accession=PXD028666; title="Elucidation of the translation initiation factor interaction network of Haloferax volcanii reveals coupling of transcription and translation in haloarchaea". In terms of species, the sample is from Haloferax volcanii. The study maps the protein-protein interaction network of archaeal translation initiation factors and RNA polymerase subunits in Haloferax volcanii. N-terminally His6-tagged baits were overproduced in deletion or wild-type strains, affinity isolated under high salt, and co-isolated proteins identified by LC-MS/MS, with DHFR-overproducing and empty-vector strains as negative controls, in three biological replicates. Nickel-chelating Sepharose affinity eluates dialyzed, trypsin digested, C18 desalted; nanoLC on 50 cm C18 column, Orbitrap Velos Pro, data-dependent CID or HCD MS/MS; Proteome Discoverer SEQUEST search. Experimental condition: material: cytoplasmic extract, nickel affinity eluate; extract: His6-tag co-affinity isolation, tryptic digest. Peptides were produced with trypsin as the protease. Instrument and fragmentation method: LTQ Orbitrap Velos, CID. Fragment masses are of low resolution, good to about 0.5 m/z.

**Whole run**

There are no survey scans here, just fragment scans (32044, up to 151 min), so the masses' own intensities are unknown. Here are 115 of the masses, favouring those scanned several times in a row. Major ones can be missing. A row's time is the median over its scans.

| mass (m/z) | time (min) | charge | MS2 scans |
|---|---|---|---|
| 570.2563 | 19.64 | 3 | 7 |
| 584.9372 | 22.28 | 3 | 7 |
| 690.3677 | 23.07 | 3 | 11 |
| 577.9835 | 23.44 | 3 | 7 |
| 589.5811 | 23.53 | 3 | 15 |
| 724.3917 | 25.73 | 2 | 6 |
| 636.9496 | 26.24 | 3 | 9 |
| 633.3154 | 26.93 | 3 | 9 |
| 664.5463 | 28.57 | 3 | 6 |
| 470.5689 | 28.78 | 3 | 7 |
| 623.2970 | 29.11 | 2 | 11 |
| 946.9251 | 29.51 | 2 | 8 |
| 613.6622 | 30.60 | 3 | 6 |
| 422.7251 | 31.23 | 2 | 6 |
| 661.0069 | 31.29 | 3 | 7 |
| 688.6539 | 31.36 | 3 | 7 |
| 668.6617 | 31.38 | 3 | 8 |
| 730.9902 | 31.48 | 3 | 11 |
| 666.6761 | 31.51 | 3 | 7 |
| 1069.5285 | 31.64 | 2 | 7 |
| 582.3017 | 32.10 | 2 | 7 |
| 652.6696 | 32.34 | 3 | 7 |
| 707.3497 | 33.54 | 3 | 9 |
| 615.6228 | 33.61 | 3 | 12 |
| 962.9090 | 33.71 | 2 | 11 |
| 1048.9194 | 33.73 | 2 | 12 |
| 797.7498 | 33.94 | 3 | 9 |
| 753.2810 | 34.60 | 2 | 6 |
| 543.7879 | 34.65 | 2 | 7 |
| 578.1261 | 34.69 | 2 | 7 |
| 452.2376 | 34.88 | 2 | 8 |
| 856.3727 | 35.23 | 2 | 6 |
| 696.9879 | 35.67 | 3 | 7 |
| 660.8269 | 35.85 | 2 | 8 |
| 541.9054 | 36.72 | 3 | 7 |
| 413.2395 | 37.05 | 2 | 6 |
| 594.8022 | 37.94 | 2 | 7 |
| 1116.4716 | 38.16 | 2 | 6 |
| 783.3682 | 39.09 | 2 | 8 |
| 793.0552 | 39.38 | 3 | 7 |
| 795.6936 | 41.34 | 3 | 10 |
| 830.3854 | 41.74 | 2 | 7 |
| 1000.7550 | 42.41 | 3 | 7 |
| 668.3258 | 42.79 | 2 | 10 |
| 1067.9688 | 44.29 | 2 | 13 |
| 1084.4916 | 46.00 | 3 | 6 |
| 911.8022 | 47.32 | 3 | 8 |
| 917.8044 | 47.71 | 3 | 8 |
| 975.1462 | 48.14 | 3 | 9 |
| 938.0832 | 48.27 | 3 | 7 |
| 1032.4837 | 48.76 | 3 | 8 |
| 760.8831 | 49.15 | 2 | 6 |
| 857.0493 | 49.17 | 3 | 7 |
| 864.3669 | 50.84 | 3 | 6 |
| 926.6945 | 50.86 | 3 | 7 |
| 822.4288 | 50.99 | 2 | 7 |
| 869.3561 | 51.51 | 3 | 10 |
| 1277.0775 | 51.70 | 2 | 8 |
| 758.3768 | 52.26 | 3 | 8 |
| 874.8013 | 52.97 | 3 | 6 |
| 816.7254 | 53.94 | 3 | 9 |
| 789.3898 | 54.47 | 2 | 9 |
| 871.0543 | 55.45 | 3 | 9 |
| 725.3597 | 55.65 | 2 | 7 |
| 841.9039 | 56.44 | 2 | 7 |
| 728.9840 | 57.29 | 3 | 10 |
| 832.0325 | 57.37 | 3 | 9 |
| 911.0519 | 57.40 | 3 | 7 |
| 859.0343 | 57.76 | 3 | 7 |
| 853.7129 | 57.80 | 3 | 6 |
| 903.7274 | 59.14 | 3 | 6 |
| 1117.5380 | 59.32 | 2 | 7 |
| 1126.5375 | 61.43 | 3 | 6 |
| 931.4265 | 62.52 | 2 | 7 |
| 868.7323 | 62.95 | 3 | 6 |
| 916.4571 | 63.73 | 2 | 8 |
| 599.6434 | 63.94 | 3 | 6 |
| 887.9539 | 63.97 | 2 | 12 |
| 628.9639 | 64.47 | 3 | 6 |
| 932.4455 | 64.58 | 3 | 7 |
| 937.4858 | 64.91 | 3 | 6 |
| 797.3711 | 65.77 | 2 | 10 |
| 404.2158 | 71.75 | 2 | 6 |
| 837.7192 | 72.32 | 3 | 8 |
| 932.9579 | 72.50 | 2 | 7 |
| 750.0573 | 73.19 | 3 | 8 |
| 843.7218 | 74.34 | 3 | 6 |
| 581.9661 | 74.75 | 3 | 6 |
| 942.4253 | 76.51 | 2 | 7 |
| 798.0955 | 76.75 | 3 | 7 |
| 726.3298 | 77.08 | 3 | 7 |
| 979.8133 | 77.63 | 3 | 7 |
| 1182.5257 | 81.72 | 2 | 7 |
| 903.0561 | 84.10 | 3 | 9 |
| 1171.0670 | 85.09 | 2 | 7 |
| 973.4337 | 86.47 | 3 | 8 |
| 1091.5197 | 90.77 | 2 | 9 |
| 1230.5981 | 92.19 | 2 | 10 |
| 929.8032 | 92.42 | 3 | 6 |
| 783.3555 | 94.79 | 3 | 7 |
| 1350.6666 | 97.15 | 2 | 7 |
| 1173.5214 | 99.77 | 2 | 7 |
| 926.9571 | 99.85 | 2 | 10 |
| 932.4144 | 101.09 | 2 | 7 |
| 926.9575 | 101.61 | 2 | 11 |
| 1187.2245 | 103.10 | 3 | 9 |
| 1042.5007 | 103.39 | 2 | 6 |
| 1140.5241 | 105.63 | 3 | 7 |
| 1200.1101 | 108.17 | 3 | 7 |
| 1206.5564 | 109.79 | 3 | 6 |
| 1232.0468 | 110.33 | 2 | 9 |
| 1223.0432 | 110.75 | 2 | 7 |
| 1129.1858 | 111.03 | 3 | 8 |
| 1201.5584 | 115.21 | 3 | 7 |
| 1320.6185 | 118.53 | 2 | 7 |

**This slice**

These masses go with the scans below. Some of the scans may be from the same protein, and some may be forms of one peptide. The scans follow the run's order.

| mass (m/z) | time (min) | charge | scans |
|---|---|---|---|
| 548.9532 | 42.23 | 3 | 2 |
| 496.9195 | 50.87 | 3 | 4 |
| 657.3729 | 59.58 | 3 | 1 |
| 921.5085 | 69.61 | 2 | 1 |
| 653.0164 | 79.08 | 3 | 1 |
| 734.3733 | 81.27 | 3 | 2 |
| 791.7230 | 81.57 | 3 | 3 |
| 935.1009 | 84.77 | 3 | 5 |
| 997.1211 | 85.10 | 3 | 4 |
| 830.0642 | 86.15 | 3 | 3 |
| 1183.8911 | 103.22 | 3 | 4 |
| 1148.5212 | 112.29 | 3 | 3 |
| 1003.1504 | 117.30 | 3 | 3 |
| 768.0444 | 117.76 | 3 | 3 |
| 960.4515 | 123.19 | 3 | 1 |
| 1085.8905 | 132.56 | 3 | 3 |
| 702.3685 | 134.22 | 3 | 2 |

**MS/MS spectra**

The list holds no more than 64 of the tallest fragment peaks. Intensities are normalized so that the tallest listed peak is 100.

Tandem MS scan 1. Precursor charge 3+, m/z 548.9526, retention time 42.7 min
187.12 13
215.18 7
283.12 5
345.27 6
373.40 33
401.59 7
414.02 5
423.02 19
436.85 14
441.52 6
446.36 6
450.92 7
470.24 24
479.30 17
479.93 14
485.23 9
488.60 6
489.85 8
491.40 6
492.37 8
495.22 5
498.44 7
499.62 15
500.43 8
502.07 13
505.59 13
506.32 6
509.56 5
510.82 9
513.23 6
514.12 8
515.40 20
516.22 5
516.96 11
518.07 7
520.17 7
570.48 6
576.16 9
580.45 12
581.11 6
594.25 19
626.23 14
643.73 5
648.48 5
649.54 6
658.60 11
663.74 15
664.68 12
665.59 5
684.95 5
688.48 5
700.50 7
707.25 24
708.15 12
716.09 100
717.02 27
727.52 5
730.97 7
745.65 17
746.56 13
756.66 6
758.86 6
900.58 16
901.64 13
Sequence: TLDENDLPPRYRR, probability 70%; or another sequence or form, probability 30%
Protein: ATP-binding protein (JK351_12610, A0A8T5CEP5), if the peptide is right
Ion assignments: 187.12: a2+, 215.18: b2+, 423.02: y6++, 479.30: y7++, 515.40: y12+++, 576.16: b10++, 594.25: y9++, 658.60: y10++, 716.09: y11++

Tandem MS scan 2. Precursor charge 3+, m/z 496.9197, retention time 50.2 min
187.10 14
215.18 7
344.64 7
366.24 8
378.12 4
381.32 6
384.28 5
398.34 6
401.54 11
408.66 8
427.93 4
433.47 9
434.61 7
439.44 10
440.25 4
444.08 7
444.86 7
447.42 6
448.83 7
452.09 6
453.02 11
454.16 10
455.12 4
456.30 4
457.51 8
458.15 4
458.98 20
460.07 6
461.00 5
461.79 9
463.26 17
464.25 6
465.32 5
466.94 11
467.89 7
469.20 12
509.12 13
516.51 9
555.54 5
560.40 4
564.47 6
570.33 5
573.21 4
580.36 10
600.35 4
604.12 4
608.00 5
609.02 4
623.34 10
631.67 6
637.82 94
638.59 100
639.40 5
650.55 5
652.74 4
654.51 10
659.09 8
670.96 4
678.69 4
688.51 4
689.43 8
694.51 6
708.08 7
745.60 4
Sequence: TLDENDLPPRYR, probability 99%
Protein: ATP-binding protein (JK351_12610, A0A8T5CEP5)
Ion assignments: 187.10: a2+, 215.18: b2+, 401.54: y6++ or b7++, 458.98: y7++, 463.26: y11+++, 573.21: b5+, 580.36: y9++, 637.82: y10++

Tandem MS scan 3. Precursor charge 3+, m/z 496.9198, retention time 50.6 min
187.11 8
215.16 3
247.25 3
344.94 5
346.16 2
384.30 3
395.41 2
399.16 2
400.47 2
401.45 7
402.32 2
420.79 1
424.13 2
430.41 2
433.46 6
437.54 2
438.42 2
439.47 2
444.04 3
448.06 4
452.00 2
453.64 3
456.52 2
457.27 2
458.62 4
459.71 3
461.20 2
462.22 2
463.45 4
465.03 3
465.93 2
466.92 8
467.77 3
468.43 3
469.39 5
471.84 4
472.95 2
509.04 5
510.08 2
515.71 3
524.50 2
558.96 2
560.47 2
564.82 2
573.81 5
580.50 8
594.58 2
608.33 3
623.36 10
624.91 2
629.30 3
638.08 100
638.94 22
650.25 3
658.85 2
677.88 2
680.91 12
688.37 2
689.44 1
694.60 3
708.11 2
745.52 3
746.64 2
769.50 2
The same precursor as scan 2 and at about the same time. The peaks in common include that scan's b2+, y9++ and y10++.
Sequence: TLDENDLPPRYR, probability 99%
Protein: ATP-binding protein (JK351_12610, A0A8T5CEP5)
Ion assignments: 187.11: a2+, 215.16: b2+, 580.50: y9++, 638.08: y10++

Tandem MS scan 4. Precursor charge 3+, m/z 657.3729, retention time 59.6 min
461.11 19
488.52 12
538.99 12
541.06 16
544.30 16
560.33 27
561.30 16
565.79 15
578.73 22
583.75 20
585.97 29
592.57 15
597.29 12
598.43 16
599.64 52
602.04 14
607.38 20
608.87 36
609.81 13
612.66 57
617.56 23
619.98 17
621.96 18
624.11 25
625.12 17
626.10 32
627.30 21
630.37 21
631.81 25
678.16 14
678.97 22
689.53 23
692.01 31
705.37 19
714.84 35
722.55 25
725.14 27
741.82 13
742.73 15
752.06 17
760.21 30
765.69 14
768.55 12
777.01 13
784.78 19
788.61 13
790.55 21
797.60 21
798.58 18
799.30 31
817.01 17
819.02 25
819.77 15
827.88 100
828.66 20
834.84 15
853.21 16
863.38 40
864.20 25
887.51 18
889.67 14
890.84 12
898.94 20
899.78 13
Sequence: SSAAGIERPLVVTESVARK, probability 99%
Protein: ATP-binding protein (JK351_12610, A0A8T5CEP5)
Ion assignments: 560.33: y5+, 599.64: y17+++ or y11++, 608.87: b18+++, 678.16: y12++, 689.53: y6+, 742.73: y13++, 790.55: y7+, 799.30: y14++ or b16++, 827.88: y15++, 863.38: y16++, 889.67: y8+

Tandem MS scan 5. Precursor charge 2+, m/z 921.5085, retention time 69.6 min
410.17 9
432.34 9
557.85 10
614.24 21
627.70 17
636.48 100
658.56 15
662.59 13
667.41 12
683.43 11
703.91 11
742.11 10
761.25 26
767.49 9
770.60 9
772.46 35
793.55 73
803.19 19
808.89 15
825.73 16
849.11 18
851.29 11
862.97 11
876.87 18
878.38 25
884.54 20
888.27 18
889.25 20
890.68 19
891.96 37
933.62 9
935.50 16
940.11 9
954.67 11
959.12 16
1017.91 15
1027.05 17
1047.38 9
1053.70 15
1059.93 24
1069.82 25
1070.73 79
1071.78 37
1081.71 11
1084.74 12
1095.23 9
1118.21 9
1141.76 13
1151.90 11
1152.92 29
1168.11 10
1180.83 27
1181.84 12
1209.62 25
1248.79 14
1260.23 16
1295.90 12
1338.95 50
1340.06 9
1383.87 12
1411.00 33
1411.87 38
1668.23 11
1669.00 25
Compared with scan 4, this peptide measures about 128.09 Da lighter. Shifted by that mass, divided by the ion's charge: that scan's y5+ to 432.34 (y4+ here), y7+ to 662.59 (y6+ here), y12++ to 614.24 (y11++ here).
Sequence: SSAAGIERPLVVTESVAR, probability 80%; or another sequence or form, probability 20%
Protein: ATP-binding protein (JK351_12610, A0A8T5CEP5), if the peptide is right
Ion assignments: 432.34: y4+, 614.24: y11++, 662.59: y6+, 772.46: b8+, 878.38: y17++, 1053.70: y10-NH3+ or a11+, 1070.73: y10+, 1071.78: y10+ isotope, 1081.71: b11+, 1180.83: b12+, 1181.84: b12+ isotope, 1411.00: b14+, 1668.23: y16+ or b17+

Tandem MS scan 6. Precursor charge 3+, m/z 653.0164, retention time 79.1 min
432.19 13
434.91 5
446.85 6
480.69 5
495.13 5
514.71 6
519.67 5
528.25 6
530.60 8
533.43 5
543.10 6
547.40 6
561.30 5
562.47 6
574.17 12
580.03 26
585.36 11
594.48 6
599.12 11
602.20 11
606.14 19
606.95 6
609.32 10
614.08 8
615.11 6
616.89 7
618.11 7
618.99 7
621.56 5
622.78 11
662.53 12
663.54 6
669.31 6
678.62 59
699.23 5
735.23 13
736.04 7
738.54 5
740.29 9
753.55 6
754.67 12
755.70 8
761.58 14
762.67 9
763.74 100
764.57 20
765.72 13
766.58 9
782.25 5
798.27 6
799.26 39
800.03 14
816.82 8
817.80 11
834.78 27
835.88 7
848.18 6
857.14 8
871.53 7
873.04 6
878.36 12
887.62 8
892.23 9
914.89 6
Sequence: DSSAAGIERPLVVTESVAR, probability 99%
Protein: ATP-binding protein (JK351_12610, A0A8T5CEP5)
Ion assignments: 432.19: y4+ or b5+, 561.30: y5+, 599.12: b12++, 602.20: b7+, 662.53: y6+, 663.54: y6+ isotope, 678.62: y12++, 735.23: y13++, 761.58: y7+, 763.74: y14++ or b15++, 799.26: y15++, 834.78: y16++, 878.36: y17++, 892.23: b18++

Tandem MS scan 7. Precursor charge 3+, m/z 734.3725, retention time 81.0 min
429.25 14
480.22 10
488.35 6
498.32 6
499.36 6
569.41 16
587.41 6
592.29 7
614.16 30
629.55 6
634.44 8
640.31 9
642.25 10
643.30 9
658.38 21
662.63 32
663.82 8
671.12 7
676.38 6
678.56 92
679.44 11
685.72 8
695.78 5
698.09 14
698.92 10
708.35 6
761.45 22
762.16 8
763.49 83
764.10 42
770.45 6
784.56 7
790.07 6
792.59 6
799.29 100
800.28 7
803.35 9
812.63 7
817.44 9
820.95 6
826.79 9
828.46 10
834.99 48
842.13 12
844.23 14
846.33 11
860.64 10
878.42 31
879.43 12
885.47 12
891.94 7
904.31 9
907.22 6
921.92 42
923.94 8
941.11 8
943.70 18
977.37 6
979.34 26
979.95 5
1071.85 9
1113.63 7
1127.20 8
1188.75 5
Against scan 6, the neutral mass is about 244.07 Da heavier. Shared peaks include that scan's y7+, y12++, y15++ and y17++. Moved by the same mass: that scan's b7+ to 846.33 (b9+ here).
Sequence: EDDSSAAGIERPLVVTESVAR, probability 99%
Protein: ATP-binding protein (JK351_12610, A0A8T5CEP5)
Ion assignments: 429.25: b4-H2O+, 488.35: b10++, 614.16: y11++, 658.38: b7-H2O+, 662.63: y6+ or b13-H2O++, 676.38: b7+, 678.56: y12++, 761.45: y7+, 763.49: y14++, 770.45: b15++, 799.29: y15++, 820.95: b16++, 828.46: b9-H2O+, 846.33: b9+, 860.64: y8+, 878.42: y17++, 885.47: b17++, 921.92: y18++, 979.34: y19++, 1113.63: b11-H2O+

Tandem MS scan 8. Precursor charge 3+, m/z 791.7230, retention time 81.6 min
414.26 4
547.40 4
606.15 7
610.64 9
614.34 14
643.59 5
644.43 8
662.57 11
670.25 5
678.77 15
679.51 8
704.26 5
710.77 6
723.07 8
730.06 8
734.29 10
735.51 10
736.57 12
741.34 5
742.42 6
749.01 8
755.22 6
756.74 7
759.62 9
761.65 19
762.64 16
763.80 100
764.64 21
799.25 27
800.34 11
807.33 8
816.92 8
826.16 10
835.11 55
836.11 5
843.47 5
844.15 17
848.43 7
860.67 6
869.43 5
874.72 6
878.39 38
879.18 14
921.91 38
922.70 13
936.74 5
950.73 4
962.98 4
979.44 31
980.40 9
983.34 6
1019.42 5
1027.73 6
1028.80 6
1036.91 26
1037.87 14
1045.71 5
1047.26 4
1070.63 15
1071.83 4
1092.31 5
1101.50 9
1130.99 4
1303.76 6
Compared with scan 7, the neutral mass is about 172.05 Da heavier. Shared peaks include that scan's y8+, y11++, y12++, y14++, y15++, y17++, y18++ and y19++. Moved by the same mass: scan 7's b7+ to 848.43 (b9+ here).
Sequence: GDEDDSSAAGIERPLVVTESVAR, probability 99%
Protein: ATP-binding protein (JK351_12610, A0A8T5CEP5)
Ion assignments: 614.34: y11++, 662.57: y6+, 678.77: y12++, 761.65: y7+, 763.80: y14++, 799.25: y15++, 807.33: b16++, 848.43: b9+, 860.67: y8+, 878.39: y17++, 921.91: y18++, 979.44: y19++, 1036.91: y20++, 1070.63: y10+, 1071.83: y10+ isotope, 1101.50: y21++, 1303.76: b13+

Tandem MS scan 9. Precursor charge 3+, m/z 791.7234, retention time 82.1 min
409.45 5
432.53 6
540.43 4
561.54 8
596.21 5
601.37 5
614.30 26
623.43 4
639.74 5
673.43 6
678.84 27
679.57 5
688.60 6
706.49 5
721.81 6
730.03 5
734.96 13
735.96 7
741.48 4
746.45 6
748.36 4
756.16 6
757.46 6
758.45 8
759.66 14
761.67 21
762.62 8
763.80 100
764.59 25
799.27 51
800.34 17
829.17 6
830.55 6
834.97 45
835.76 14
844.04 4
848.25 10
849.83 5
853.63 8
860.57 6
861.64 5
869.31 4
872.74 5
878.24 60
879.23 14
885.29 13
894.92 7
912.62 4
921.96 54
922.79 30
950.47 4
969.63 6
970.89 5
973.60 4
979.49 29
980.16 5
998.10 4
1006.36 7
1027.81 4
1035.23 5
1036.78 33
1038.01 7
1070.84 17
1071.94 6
Same precursor as scan 8. The peaks in common include that scan's y11++, y12++, y14++, y15++, y17++, y18++, y19++ and y20++.
Sequence: GDEDDSSAAGIERPLVVTESVAR, probability 99%
Protein: ATP-binding protein (JK351_12610, A0A8T5CEP5)
Ion assignments: 432.53: y4+, 561.54: y5+, 601.37: b6-H2O+, 614.30: y11++, 678.84: y12++, 706.49: b7+, 761.67: y7+, 762.62: y7+ isotope, 763.80: y14++, 799.27: y15++, 834.97: y16++, 860.57: y8+, 878.24: y17++, 921.96: y18++, 979.49: y19++, 1036.78: y20++, 1070.84: y10+, 1071.94: y10+ isotope

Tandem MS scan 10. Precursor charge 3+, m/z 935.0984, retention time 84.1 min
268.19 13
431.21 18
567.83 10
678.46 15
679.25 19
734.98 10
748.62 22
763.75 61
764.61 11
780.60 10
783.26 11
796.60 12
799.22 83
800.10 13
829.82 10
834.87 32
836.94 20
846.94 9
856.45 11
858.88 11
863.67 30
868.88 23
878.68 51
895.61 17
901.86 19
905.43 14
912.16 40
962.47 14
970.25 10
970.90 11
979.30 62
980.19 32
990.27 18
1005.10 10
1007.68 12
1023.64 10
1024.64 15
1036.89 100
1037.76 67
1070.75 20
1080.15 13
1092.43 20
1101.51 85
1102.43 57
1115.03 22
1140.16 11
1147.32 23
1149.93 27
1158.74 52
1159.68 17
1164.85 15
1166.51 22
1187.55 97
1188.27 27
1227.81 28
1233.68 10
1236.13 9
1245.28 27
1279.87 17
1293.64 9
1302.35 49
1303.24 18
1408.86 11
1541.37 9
Relative to scan 9, the neutral mass is about 430.12 Da heavier. Shared peaks include that scan's y10+, y12++, y14++, y15++, y16++, y19++ and y20++.
Sequence: AEDDGDEDDSSAAGIERPLVVTESVAR, probability 99%
Protein: ATP-binding protein (JK351_12610, A0A8T5CEP5)
Ion assignments: 431.21: b4+, 678.46: y12++, 734.98: y13++, 763.75: y14++, 799.22: y15++, 834.87: y16++, 962.47: b9+, 970.25: y19-H2O++, 979.30: y19++, 1036.89: y20++, 1070.75: y10+, 1101.51: y21++, 1158.74: y22++, 1187.55: y23++, 1279.87: b25++, 1302.35: y25++

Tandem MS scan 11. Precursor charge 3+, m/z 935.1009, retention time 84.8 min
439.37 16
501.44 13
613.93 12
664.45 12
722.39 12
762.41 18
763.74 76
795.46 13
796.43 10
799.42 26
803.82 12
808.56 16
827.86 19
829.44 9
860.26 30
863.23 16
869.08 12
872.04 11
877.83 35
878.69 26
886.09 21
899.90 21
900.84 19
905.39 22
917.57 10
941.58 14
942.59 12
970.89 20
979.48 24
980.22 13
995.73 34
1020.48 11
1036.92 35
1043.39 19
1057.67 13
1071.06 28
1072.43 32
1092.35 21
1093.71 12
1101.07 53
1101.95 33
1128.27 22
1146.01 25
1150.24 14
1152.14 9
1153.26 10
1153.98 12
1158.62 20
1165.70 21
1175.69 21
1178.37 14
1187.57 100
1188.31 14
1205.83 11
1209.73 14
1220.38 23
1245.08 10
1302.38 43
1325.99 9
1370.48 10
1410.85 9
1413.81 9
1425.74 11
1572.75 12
Same precursor as scan 10. Shared peaks include that scan's y14++, y15++, y19++, y20++, y21++, y22++, y23++ and y25++.
Sequence: AEDDGDEDDSSAAGIERPLVVTESVAR, probability 99%
Protein: ATP-binding protein (JK351_12610, A0A8T5CEP5)
Ion assignments: 613.93: y11++, 763.74: y14++, 799.42: y15++, 860.26: y8+, 877.83: y17++, 979.48: y19++, 1036.92: y20++, 1101.07: y21++, 1158.62: y22++, 1187.57: y23++, 1209.73: y11-NH3+, 1245.08: y24++, 1302.38: y25++

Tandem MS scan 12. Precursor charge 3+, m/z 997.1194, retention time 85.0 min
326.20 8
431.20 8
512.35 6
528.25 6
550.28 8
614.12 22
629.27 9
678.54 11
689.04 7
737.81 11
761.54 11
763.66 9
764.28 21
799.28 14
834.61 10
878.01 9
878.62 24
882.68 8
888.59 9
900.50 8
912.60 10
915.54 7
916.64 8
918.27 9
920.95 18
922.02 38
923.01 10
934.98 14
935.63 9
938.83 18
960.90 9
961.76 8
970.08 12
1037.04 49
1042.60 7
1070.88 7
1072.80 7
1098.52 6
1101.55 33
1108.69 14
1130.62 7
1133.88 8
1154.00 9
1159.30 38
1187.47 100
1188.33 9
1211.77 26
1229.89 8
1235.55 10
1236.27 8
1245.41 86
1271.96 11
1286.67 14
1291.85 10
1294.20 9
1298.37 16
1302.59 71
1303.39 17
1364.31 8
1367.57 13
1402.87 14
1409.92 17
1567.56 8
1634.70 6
Against scan 11, the neutral mass is about 186.06 Da heavier. The peaks in common include scan 11's y11++, y14++, y15++, y17++, y21++, y23++ and y25++.
Sequence: ADAEDDGDEDDSSAAGIERPLVVTESVAR, probability 90%
Protein: ATP-binding protein (JK351_12610, A0A8T5CEP5)
Ion assignments: 614.12: y11++, 678.54: y12++, 761.54: y7+ or b16++, 763.66: y14++, 799.28: y15++, 834.61: y16++, 878.01: y17++, 882.68: b18++, 912.60: y18-H2O++, 918.27: b9+, 970.08: y19-H2O++, 1101.55: y21++, 1187.47: y23++, 1235.55: b12+ or y24-H2O++, 1302.59: y25++, 1634.70: b17+

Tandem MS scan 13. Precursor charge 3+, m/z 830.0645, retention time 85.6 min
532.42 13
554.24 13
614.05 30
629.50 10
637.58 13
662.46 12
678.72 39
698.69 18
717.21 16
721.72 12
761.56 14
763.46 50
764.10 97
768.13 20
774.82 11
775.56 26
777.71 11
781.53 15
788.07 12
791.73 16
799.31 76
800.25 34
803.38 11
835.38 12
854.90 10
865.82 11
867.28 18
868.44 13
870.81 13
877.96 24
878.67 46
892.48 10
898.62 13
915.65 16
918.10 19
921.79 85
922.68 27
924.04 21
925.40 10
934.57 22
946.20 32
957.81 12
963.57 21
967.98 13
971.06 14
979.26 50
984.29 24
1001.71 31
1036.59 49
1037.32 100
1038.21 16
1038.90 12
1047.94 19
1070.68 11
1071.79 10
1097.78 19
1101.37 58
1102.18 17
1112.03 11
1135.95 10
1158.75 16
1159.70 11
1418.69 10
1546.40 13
Relative to scan 9, this peptide measures about 115.02 Da heavier. Shared peaks include scan 9's y11++, y12++, y14++, y15++, y17++, y18++, y19++ and y20++.
Sequence: DGDEDDSSAAGIERPLVVTESVAR, probability 99%
Protein: ATP-binding protein (JK351_12610, A0A8T5CEP5)
Ion assignments: 614.05: y11++, 662.46: y6+, 678.72: y12++, 761.56: y7+, 763.46: y14++, 799.31: y15++, 877.96: y17++, 921.79: y18++, 979.26: y19++, 1036.59: y20++, 1070.68: y10+, 1101.37: y21++, 1158.75: y22++, 1418.69: b14+

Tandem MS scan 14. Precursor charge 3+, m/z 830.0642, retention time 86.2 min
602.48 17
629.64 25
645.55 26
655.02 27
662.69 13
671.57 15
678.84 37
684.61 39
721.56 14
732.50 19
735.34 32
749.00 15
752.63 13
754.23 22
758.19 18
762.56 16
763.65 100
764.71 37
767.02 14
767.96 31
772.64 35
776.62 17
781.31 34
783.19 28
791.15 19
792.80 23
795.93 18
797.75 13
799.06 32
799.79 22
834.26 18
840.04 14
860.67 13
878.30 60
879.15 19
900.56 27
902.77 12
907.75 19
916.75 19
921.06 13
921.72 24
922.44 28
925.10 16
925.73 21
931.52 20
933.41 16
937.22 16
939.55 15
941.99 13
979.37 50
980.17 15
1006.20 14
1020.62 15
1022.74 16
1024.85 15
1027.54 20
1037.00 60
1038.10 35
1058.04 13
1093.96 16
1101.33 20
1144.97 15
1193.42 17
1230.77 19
Same precursor as scan 13. Shared peaks include scan 13's y12++, y14++, y15++, y17++, y18++, y19++, y20++ and y21++.
Sequence: DGDEDDSSAAGIERPLVVTESVAR, probability 99%
Protein: ATP-binding protein (JK351_12610, A0A8T5CEP5)
Ion assignments: 678.84: y12++, 735.34: y13++, 763.65: y14++, 799.06: y15++, 860.67: y8+, 878.30: y17++, 921.72: y18++, 979.37: y19++, 1037.00: y20++, 1101.33: y21++

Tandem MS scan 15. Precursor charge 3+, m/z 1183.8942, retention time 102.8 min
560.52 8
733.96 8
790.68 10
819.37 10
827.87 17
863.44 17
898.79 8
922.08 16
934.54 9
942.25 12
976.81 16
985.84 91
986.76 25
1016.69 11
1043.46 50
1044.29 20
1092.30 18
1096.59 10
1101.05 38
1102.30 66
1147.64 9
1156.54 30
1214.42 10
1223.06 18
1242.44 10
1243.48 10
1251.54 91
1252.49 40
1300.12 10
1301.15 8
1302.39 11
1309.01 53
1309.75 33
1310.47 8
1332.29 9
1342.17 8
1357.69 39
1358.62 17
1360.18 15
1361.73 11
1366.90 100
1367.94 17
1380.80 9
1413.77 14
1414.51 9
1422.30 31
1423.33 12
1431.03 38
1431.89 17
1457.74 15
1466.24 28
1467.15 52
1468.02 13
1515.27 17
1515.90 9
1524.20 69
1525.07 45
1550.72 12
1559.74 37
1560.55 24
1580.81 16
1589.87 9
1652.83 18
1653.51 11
Sequence: VFWADAEDDGDEDDSSAAGIERPLVVTESVARK, probability 99%
Protein: ATP-binding protein (JK351_12610, A0A8T5CEP5)
Ion assignments: 560.52: y5+, 819.37: b7+, 863.44: y16++, 898.79: y17++, 934.54: b8+, 942.25: y18++, 985.84: y19++, 1043.46: y20++, 1101.05: y21++, 1102.30: y31+++, 1223.06: y23++, 1251.54: y24++, 1309.01: y25++, 1380.80: b26++, 1431.03: y27++ or b27++, 1466.24: y28++, 1524.20: y29++

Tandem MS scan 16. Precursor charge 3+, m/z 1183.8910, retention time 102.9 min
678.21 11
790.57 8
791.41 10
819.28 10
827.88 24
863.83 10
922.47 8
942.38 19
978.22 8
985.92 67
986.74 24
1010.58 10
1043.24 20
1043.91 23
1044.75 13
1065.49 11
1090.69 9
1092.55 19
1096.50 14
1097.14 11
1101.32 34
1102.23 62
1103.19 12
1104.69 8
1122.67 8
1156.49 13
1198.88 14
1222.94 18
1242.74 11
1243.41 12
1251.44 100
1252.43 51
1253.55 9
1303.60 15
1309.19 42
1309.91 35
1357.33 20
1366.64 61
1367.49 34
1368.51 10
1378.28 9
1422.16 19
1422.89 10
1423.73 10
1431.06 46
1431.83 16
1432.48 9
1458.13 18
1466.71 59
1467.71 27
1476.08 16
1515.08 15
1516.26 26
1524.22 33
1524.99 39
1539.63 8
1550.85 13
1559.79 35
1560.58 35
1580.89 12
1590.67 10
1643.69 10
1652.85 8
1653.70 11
The same precursor as scan 15 and at about the same time. The peaks in common include that scan's b7+, y18++, y19++, y20++, y23++, y24++ and y31+++.
Sequence: VFWADAEDDGDEDDSSAAGIERPLVVTESVARK, probability 90%
Protein: ATP-binding protein (JK351_12610, A0A8T5CEP5)
Ion assignments: 678.21: y12++, 790.57: y7+, 819.28: b7+, 942.38: y18++, 985.92: y19++, 1043.24: y20++, 1102.23: y31+++, 1198.88: y11+, 1222.94: y23++, 1251.44: y24++, 1366.64: y26++, 1431.06: b27++ or y27++, 1539.63: b29++

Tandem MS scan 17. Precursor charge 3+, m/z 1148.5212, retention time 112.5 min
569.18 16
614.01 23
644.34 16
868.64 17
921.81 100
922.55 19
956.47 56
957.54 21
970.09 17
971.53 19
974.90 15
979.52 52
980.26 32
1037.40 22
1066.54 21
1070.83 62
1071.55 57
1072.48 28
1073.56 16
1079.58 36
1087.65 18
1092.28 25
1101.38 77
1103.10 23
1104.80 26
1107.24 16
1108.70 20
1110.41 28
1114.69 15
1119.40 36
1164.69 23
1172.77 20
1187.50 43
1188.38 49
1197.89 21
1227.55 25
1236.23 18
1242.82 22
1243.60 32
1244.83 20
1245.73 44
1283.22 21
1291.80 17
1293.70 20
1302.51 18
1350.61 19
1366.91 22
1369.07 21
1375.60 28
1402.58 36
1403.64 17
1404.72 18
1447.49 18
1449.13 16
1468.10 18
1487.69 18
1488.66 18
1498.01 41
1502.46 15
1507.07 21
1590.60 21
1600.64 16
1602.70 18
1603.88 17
Sequence: VFWADAEDDGDEDDSSAAGIERPLVVTESVAR and a sodium ion in place of a proton (+21.982 Da), position not fixed by the fragments, probability 40%; or another sequence or form, probability 60%
Protein: ATP-binding protein (JK351_12610, A0A8T5CEP5), if the peptide is right
Ion assignments: 614.01: y11++, 921.81: y18++, 956.47: b8+, 957.54: b8+ isotope, 979.52: y19++ or b19-H2O++, 1070.83: y10+, 1071.55: b9+, 1072.48: b9+ isotope, 1101.38: y21++, 1187.50: y23++ or b22++, 1243.60: b11+, 1302.51: y25++, 1366.91: y26++, 1402.58: y27++, 1487.69: b13+, 1488.66: b13+ isotope, 1507.07: b28++, 1602.70: b14+, 1603.88: b14+ isotope

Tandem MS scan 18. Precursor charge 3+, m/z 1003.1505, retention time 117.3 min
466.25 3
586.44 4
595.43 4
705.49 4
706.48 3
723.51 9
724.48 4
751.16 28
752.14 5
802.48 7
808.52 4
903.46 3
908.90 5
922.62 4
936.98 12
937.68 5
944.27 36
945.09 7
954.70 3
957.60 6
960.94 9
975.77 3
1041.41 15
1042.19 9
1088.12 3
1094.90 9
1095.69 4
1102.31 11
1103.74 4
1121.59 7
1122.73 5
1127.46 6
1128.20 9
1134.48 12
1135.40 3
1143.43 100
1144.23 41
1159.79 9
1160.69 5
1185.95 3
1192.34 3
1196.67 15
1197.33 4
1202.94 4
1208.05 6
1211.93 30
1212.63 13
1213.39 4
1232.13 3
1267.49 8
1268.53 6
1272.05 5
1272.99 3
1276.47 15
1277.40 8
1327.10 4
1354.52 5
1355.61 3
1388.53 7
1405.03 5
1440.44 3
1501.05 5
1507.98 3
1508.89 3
Sequence: KATGVEHPWDAISDLMFTQREEFSGR, probability 99%
Protein: ATP-binding protein (JK351_12610, A0A8T5CEP5)
Ion assignments: 466.25: y4+, 586.44: b6+, 595.43: y5+, 723.51: b7+, 751.16: y12++, 808.52: y13++, 936.98: y24+++, 944.27: y16++, 960.94: y25+++, 1094.90: y18++, 1121.59: b10+, 1122.73: b10+ isotope, 1143.43: y19++, 1211.93: y20++, 1276.47: y21++, 1440.44: y25++

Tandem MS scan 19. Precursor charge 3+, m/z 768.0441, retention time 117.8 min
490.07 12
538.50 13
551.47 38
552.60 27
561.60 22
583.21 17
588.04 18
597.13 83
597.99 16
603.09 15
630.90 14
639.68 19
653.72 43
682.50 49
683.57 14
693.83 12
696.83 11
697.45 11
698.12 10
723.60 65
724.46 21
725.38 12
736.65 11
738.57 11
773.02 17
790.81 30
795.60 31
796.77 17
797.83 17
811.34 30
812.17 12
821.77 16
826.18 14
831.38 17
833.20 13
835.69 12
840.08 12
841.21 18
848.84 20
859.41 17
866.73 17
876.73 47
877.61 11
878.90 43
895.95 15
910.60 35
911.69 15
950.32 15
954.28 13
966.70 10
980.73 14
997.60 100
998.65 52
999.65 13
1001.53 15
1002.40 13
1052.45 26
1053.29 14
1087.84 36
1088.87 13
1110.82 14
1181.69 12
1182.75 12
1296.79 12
Compared with scan 18, the neutral mass is about 705.32 Da lighter. Shared peaks include scan 18's b7+. Shifted by that mass, divided by the ion's charge: that scan's y19++ to 790.81 (y13++ here), y25++ to 1087.84 (y19++ here).
Sequence: KATGVEHPWDAISDLMFTQR, probability 99%
Protein: ATP-binding protein (JK351_12610, A0A8T5CEP5)
Ion assignments: 551.47: y4+, 561.60: b10++, 588.04: b11-H2O++, 597.13: b11++, 653.72: b12++, 682.50: y5+, 683.57: y5+ isotope, 723.60: b7+, 724.46: b7+ isotope, 790.81: y13++, 795.60: y6+, 796.77: y6+ isotope, 811.34: b15++, 876.73: b16++, 910.60: y7+, 911.69: y7+ isotope, 950.32: b17++, 997.60: y8+, 998.65: y8+ isotope, 1001.53: y17++, 1052.45: y18++, 1087.84: y19++, 1110.82: y9+, 1181.69: y10+, 1296.79: y11+

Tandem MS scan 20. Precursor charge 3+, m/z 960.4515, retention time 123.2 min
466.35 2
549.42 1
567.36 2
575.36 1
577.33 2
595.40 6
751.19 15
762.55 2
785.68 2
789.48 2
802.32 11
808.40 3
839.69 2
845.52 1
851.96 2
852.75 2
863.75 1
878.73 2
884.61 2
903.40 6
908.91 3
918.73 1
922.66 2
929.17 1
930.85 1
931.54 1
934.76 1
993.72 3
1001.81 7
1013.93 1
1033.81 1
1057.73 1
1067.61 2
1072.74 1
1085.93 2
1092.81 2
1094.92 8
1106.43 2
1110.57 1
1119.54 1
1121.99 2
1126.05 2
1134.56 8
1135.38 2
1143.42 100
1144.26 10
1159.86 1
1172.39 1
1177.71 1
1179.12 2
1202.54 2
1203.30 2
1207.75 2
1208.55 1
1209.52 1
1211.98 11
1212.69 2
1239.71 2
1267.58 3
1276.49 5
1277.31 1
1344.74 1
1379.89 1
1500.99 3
Compared with scan 18, this peptide measures about 128.10 Da lighter. Shared peaks include scan 18's y4+, y12++, y18++, y20++ and y21++.
Sequence: ATGVEHPWDAISDLMFTQREEFSGR, probability 99%
Protein: ATP-binding protein (JK351_12610, A0A8T5CEP5)
Ion assignments: 466.35: y4+, 567.36: a6+, 751.19: y12++, 802.32: y20-H2O+++, 851.96: y14++, 903.40: y23+++, 1001.81: y17++, 1094.92: y18++, 1143.42: y19++ or b20++, 1207.75: b21++, 1211.98: y20++, 1239.71: y10-NH3+, 1276.49: y21++, 1500.99: y12+

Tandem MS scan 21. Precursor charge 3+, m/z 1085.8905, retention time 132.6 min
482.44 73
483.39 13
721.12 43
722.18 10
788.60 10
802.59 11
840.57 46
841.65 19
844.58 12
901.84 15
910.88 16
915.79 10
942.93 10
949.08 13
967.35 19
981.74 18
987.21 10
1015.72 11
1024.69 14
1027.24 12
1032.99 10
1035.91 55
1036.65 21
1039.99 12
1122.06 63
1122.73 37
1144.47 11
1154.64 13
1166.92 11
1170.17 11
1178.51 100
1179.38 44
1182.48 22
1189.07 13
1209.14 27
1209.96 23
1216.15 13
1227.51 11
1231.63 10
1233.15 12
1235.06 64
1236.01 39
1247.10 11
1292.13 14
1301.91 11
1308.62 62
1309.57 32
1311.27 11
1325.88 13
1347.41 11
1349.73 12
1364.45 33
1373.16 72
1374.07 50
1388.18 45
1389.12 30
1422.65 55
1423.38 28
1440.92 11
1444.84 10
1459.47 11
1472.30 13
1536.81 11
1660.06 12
Sequence: ALEVVEFLLTAHLYTDDRTLDENDLPPR, probability 90%
Protein: ATP-binding protein (JK351_12610, A0A8T5CEP5)
Ion assignments: 482.44: y4+, 483.39: y4+ isotope, 721.12: y12++, 788.60: b7+, 840.57: y7+, 841.65: y7+ isotope, 910.88: y15++, 915.79: y23+++, 967.35: y16++, 981.74: y25+++, 1024.69: y26+++, 1035.91: y17++, 1178.51: y20++, 1235.06: y21++, 1308.62: y22++, 1325.88: y11+, 1373.16: y23++, 1388.18: b24++, 1422.65: y24++, 1440.92: y12+

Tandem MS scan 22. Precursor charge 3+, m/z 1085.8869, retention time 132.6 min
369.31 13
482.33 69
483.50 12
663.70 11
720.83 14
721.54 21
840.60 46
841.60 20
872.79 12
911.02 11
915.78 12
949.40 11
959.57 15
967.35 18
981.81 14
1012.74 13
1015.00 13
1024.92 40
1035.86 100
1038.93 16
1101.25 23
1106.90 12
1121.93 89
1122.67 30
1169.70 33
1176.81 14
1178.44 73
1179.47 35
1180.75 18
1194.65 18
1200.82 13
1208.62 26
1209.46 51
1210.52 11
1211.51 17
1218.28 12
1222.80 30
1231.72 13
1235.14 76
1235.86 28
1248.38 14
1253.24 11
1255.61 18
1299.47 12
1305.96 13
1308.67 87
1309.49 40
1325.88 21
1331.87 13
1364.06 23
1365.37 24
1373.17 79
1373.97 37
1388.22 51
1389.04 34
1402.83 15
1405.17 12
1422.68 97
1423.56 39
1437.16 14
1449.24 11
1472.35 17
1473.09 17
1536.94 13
The same precursor as scan 21 and at about the same time. Recurring here: scan 21's y16++, y17++, y20++, y23++, y23+++, y24++, y25+++ and y26+++.
Sequence: ALEVVEFLLTAHLYTDDRTLDENDLPPR, probability 90%
Protein: ATP-binding protein (JK351_12610, A0A8T5CEP5)
Ion assignments: 369.31: y3+, 482.33: y4+, 483.50: y4+ isotope, 663.70: y11++, 840.60: y7+, 841.60: y7+ isotope, 872.79: y22+++, 915.78: y23+++, 967.35: y16++, 981.81: y25+++, 1024.92: y26+++, 1035.86: y17++, 1121.93: y19++, 1169.70: y10+, 1178.44: y20++, 1208.62: b21++, 1299.47: y22-H2O++, 1325.88: y11+, 1373.17: y23++, 1422.68: y24++

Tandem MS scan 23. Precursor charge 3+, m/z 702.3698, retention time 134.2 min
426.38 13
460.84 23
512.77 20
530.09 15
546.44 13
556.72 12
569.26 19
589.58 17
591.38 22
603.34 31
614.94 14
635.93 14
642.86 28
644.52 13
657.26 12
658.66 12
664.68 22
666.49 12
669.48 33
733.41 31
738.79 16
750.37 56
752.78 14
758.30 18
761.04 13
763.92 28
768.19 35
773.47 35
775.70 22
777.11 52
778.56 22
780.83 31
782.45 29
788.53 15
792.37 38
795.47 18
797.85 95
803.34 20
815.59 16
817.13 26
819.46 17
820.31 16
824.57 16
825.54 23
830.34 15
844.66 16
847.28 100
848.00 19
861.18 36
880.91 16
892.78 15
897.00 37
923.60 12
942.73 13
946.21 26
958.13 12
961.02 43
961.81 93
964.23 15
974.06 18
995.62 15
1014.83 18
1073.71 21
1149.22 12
Against scan 22, this peptide measures about 1150.55 Da lighter. Moved by the same mass, divided by the ion's charge: that scan's y19++ to 546.44 (y9++ here), y23++ to 797.85 (y13++ here), y24++ to 847.28 (y14++ here).
Sequence: ALEVVEFLLTAHLYTDDR, probability 90%
Protein: ATP-binding protein (JK351_12610, A0A8T5CEP5)
Ion assignments: 546.44: y9++, 669.48: y5+, 782.45: y6+, 788.53: b7+ or y13-H2O++, 797.85: y13++, 847.28: y14++, 961.02: y16++

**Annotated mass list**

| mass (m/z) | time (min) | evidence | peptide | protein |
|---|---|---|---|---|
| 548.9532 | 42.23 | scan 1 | TLDENDLPPRYRR (uncertain) | ATP-binding protein (A0A8T5CEP5), if the peptide is right |
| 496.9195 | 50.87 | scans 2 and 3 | TLDENDLPPRYR | ATP-binding protein (A0A8T5CEP5) |
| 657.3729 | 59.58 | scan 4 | SSAAGIERPLVVTESVARK | ATP-binding protein (A0A8T5CEP5) |
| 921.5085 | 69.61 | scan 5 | SSAAGIERPLVVTESVAR (uncertain) | ATP-binding protein (A0A8T5CEP5), if the peptide is right |
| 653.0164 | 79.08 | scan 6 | DSSAAGIERPLVVTESVAR | ATP-binding protein (A0A8T5CEP5) |
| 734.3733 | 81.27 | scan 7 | EDDSSAAGIERPLVVTESVAR | ATP-binding protein (A0A8T5CEP5) |
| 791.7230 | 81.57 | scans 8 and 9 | GDEDDSSAAGIERPLVVTESVAR | ATP-binding protein (A0A8T5CEP5) |
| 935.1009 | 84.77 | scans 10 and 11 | AEDDGDEDDSSAAGIERPLVVTESVAR | ATP-binding protein (A0A8T5CEP5) |
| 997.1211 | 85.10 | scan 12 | ADAEDDGDEDDSSAAGIERPLVVTESVAR | ATP-binding protein (A0A8T5CEP5) |
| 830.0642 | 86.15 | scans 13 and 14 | DGDEDDSSAAGIERPLVVTESVAR | ATP-binding protein (A0A8T5CEP5) |
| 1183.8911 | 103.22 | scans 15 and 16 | VFWADAEDDGDEDDSSAAGIERPLVVTESVARK | ATP-binding protein (A0A8T5CEP5) |
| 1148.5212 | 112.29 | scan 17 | VFWADAEDDGDEDDSSAAGIERPLVVTESVAR, carrying a sodium ion in place of a proton (+21.982 Da) at an undetermined site (only a guess) | ATP-binding protein (A0A8T5CEP5), if the peptide is right |
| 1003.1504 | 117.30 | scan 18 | KATGVEHPWDAISDLMFTQREEFSGR | ATP-binding protein (A0A8T5CEP5) |
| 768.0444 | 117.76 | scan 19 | KATGVEHPWDAISDLMFTQR | ATP-binding protein (A0A8T5CEP5) |
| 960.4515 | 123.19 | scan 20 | ATGVEHPWDAISDLMFTQREEFSGR | ATP-binding protein (A0A8T5CEP5) |
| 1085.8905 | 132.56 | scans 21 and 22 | ALEVVEFLLTAHLYTDDRTLDENDLPPR | ATP-binding protein (A0A8T5CEP5) |
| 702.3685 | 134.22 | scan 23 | ALEVVEFLLTAHLYTDDR | ATP-binding protein (A0A8T5CEP5) |

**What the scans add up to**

- Scans 2, 3, 4, 6, 7, 8, 9, 10, 11, 12, 13, 14, 15, 16, 18, 19, 20, 21, 22 and 23: 14 peptides of ATP-binding protein (JK351_12610, A0A8T5CEP5). These scans cover residues 5-34 and 36-93 of its 474 residues. Scans 1, 5 and 17 may belong here too.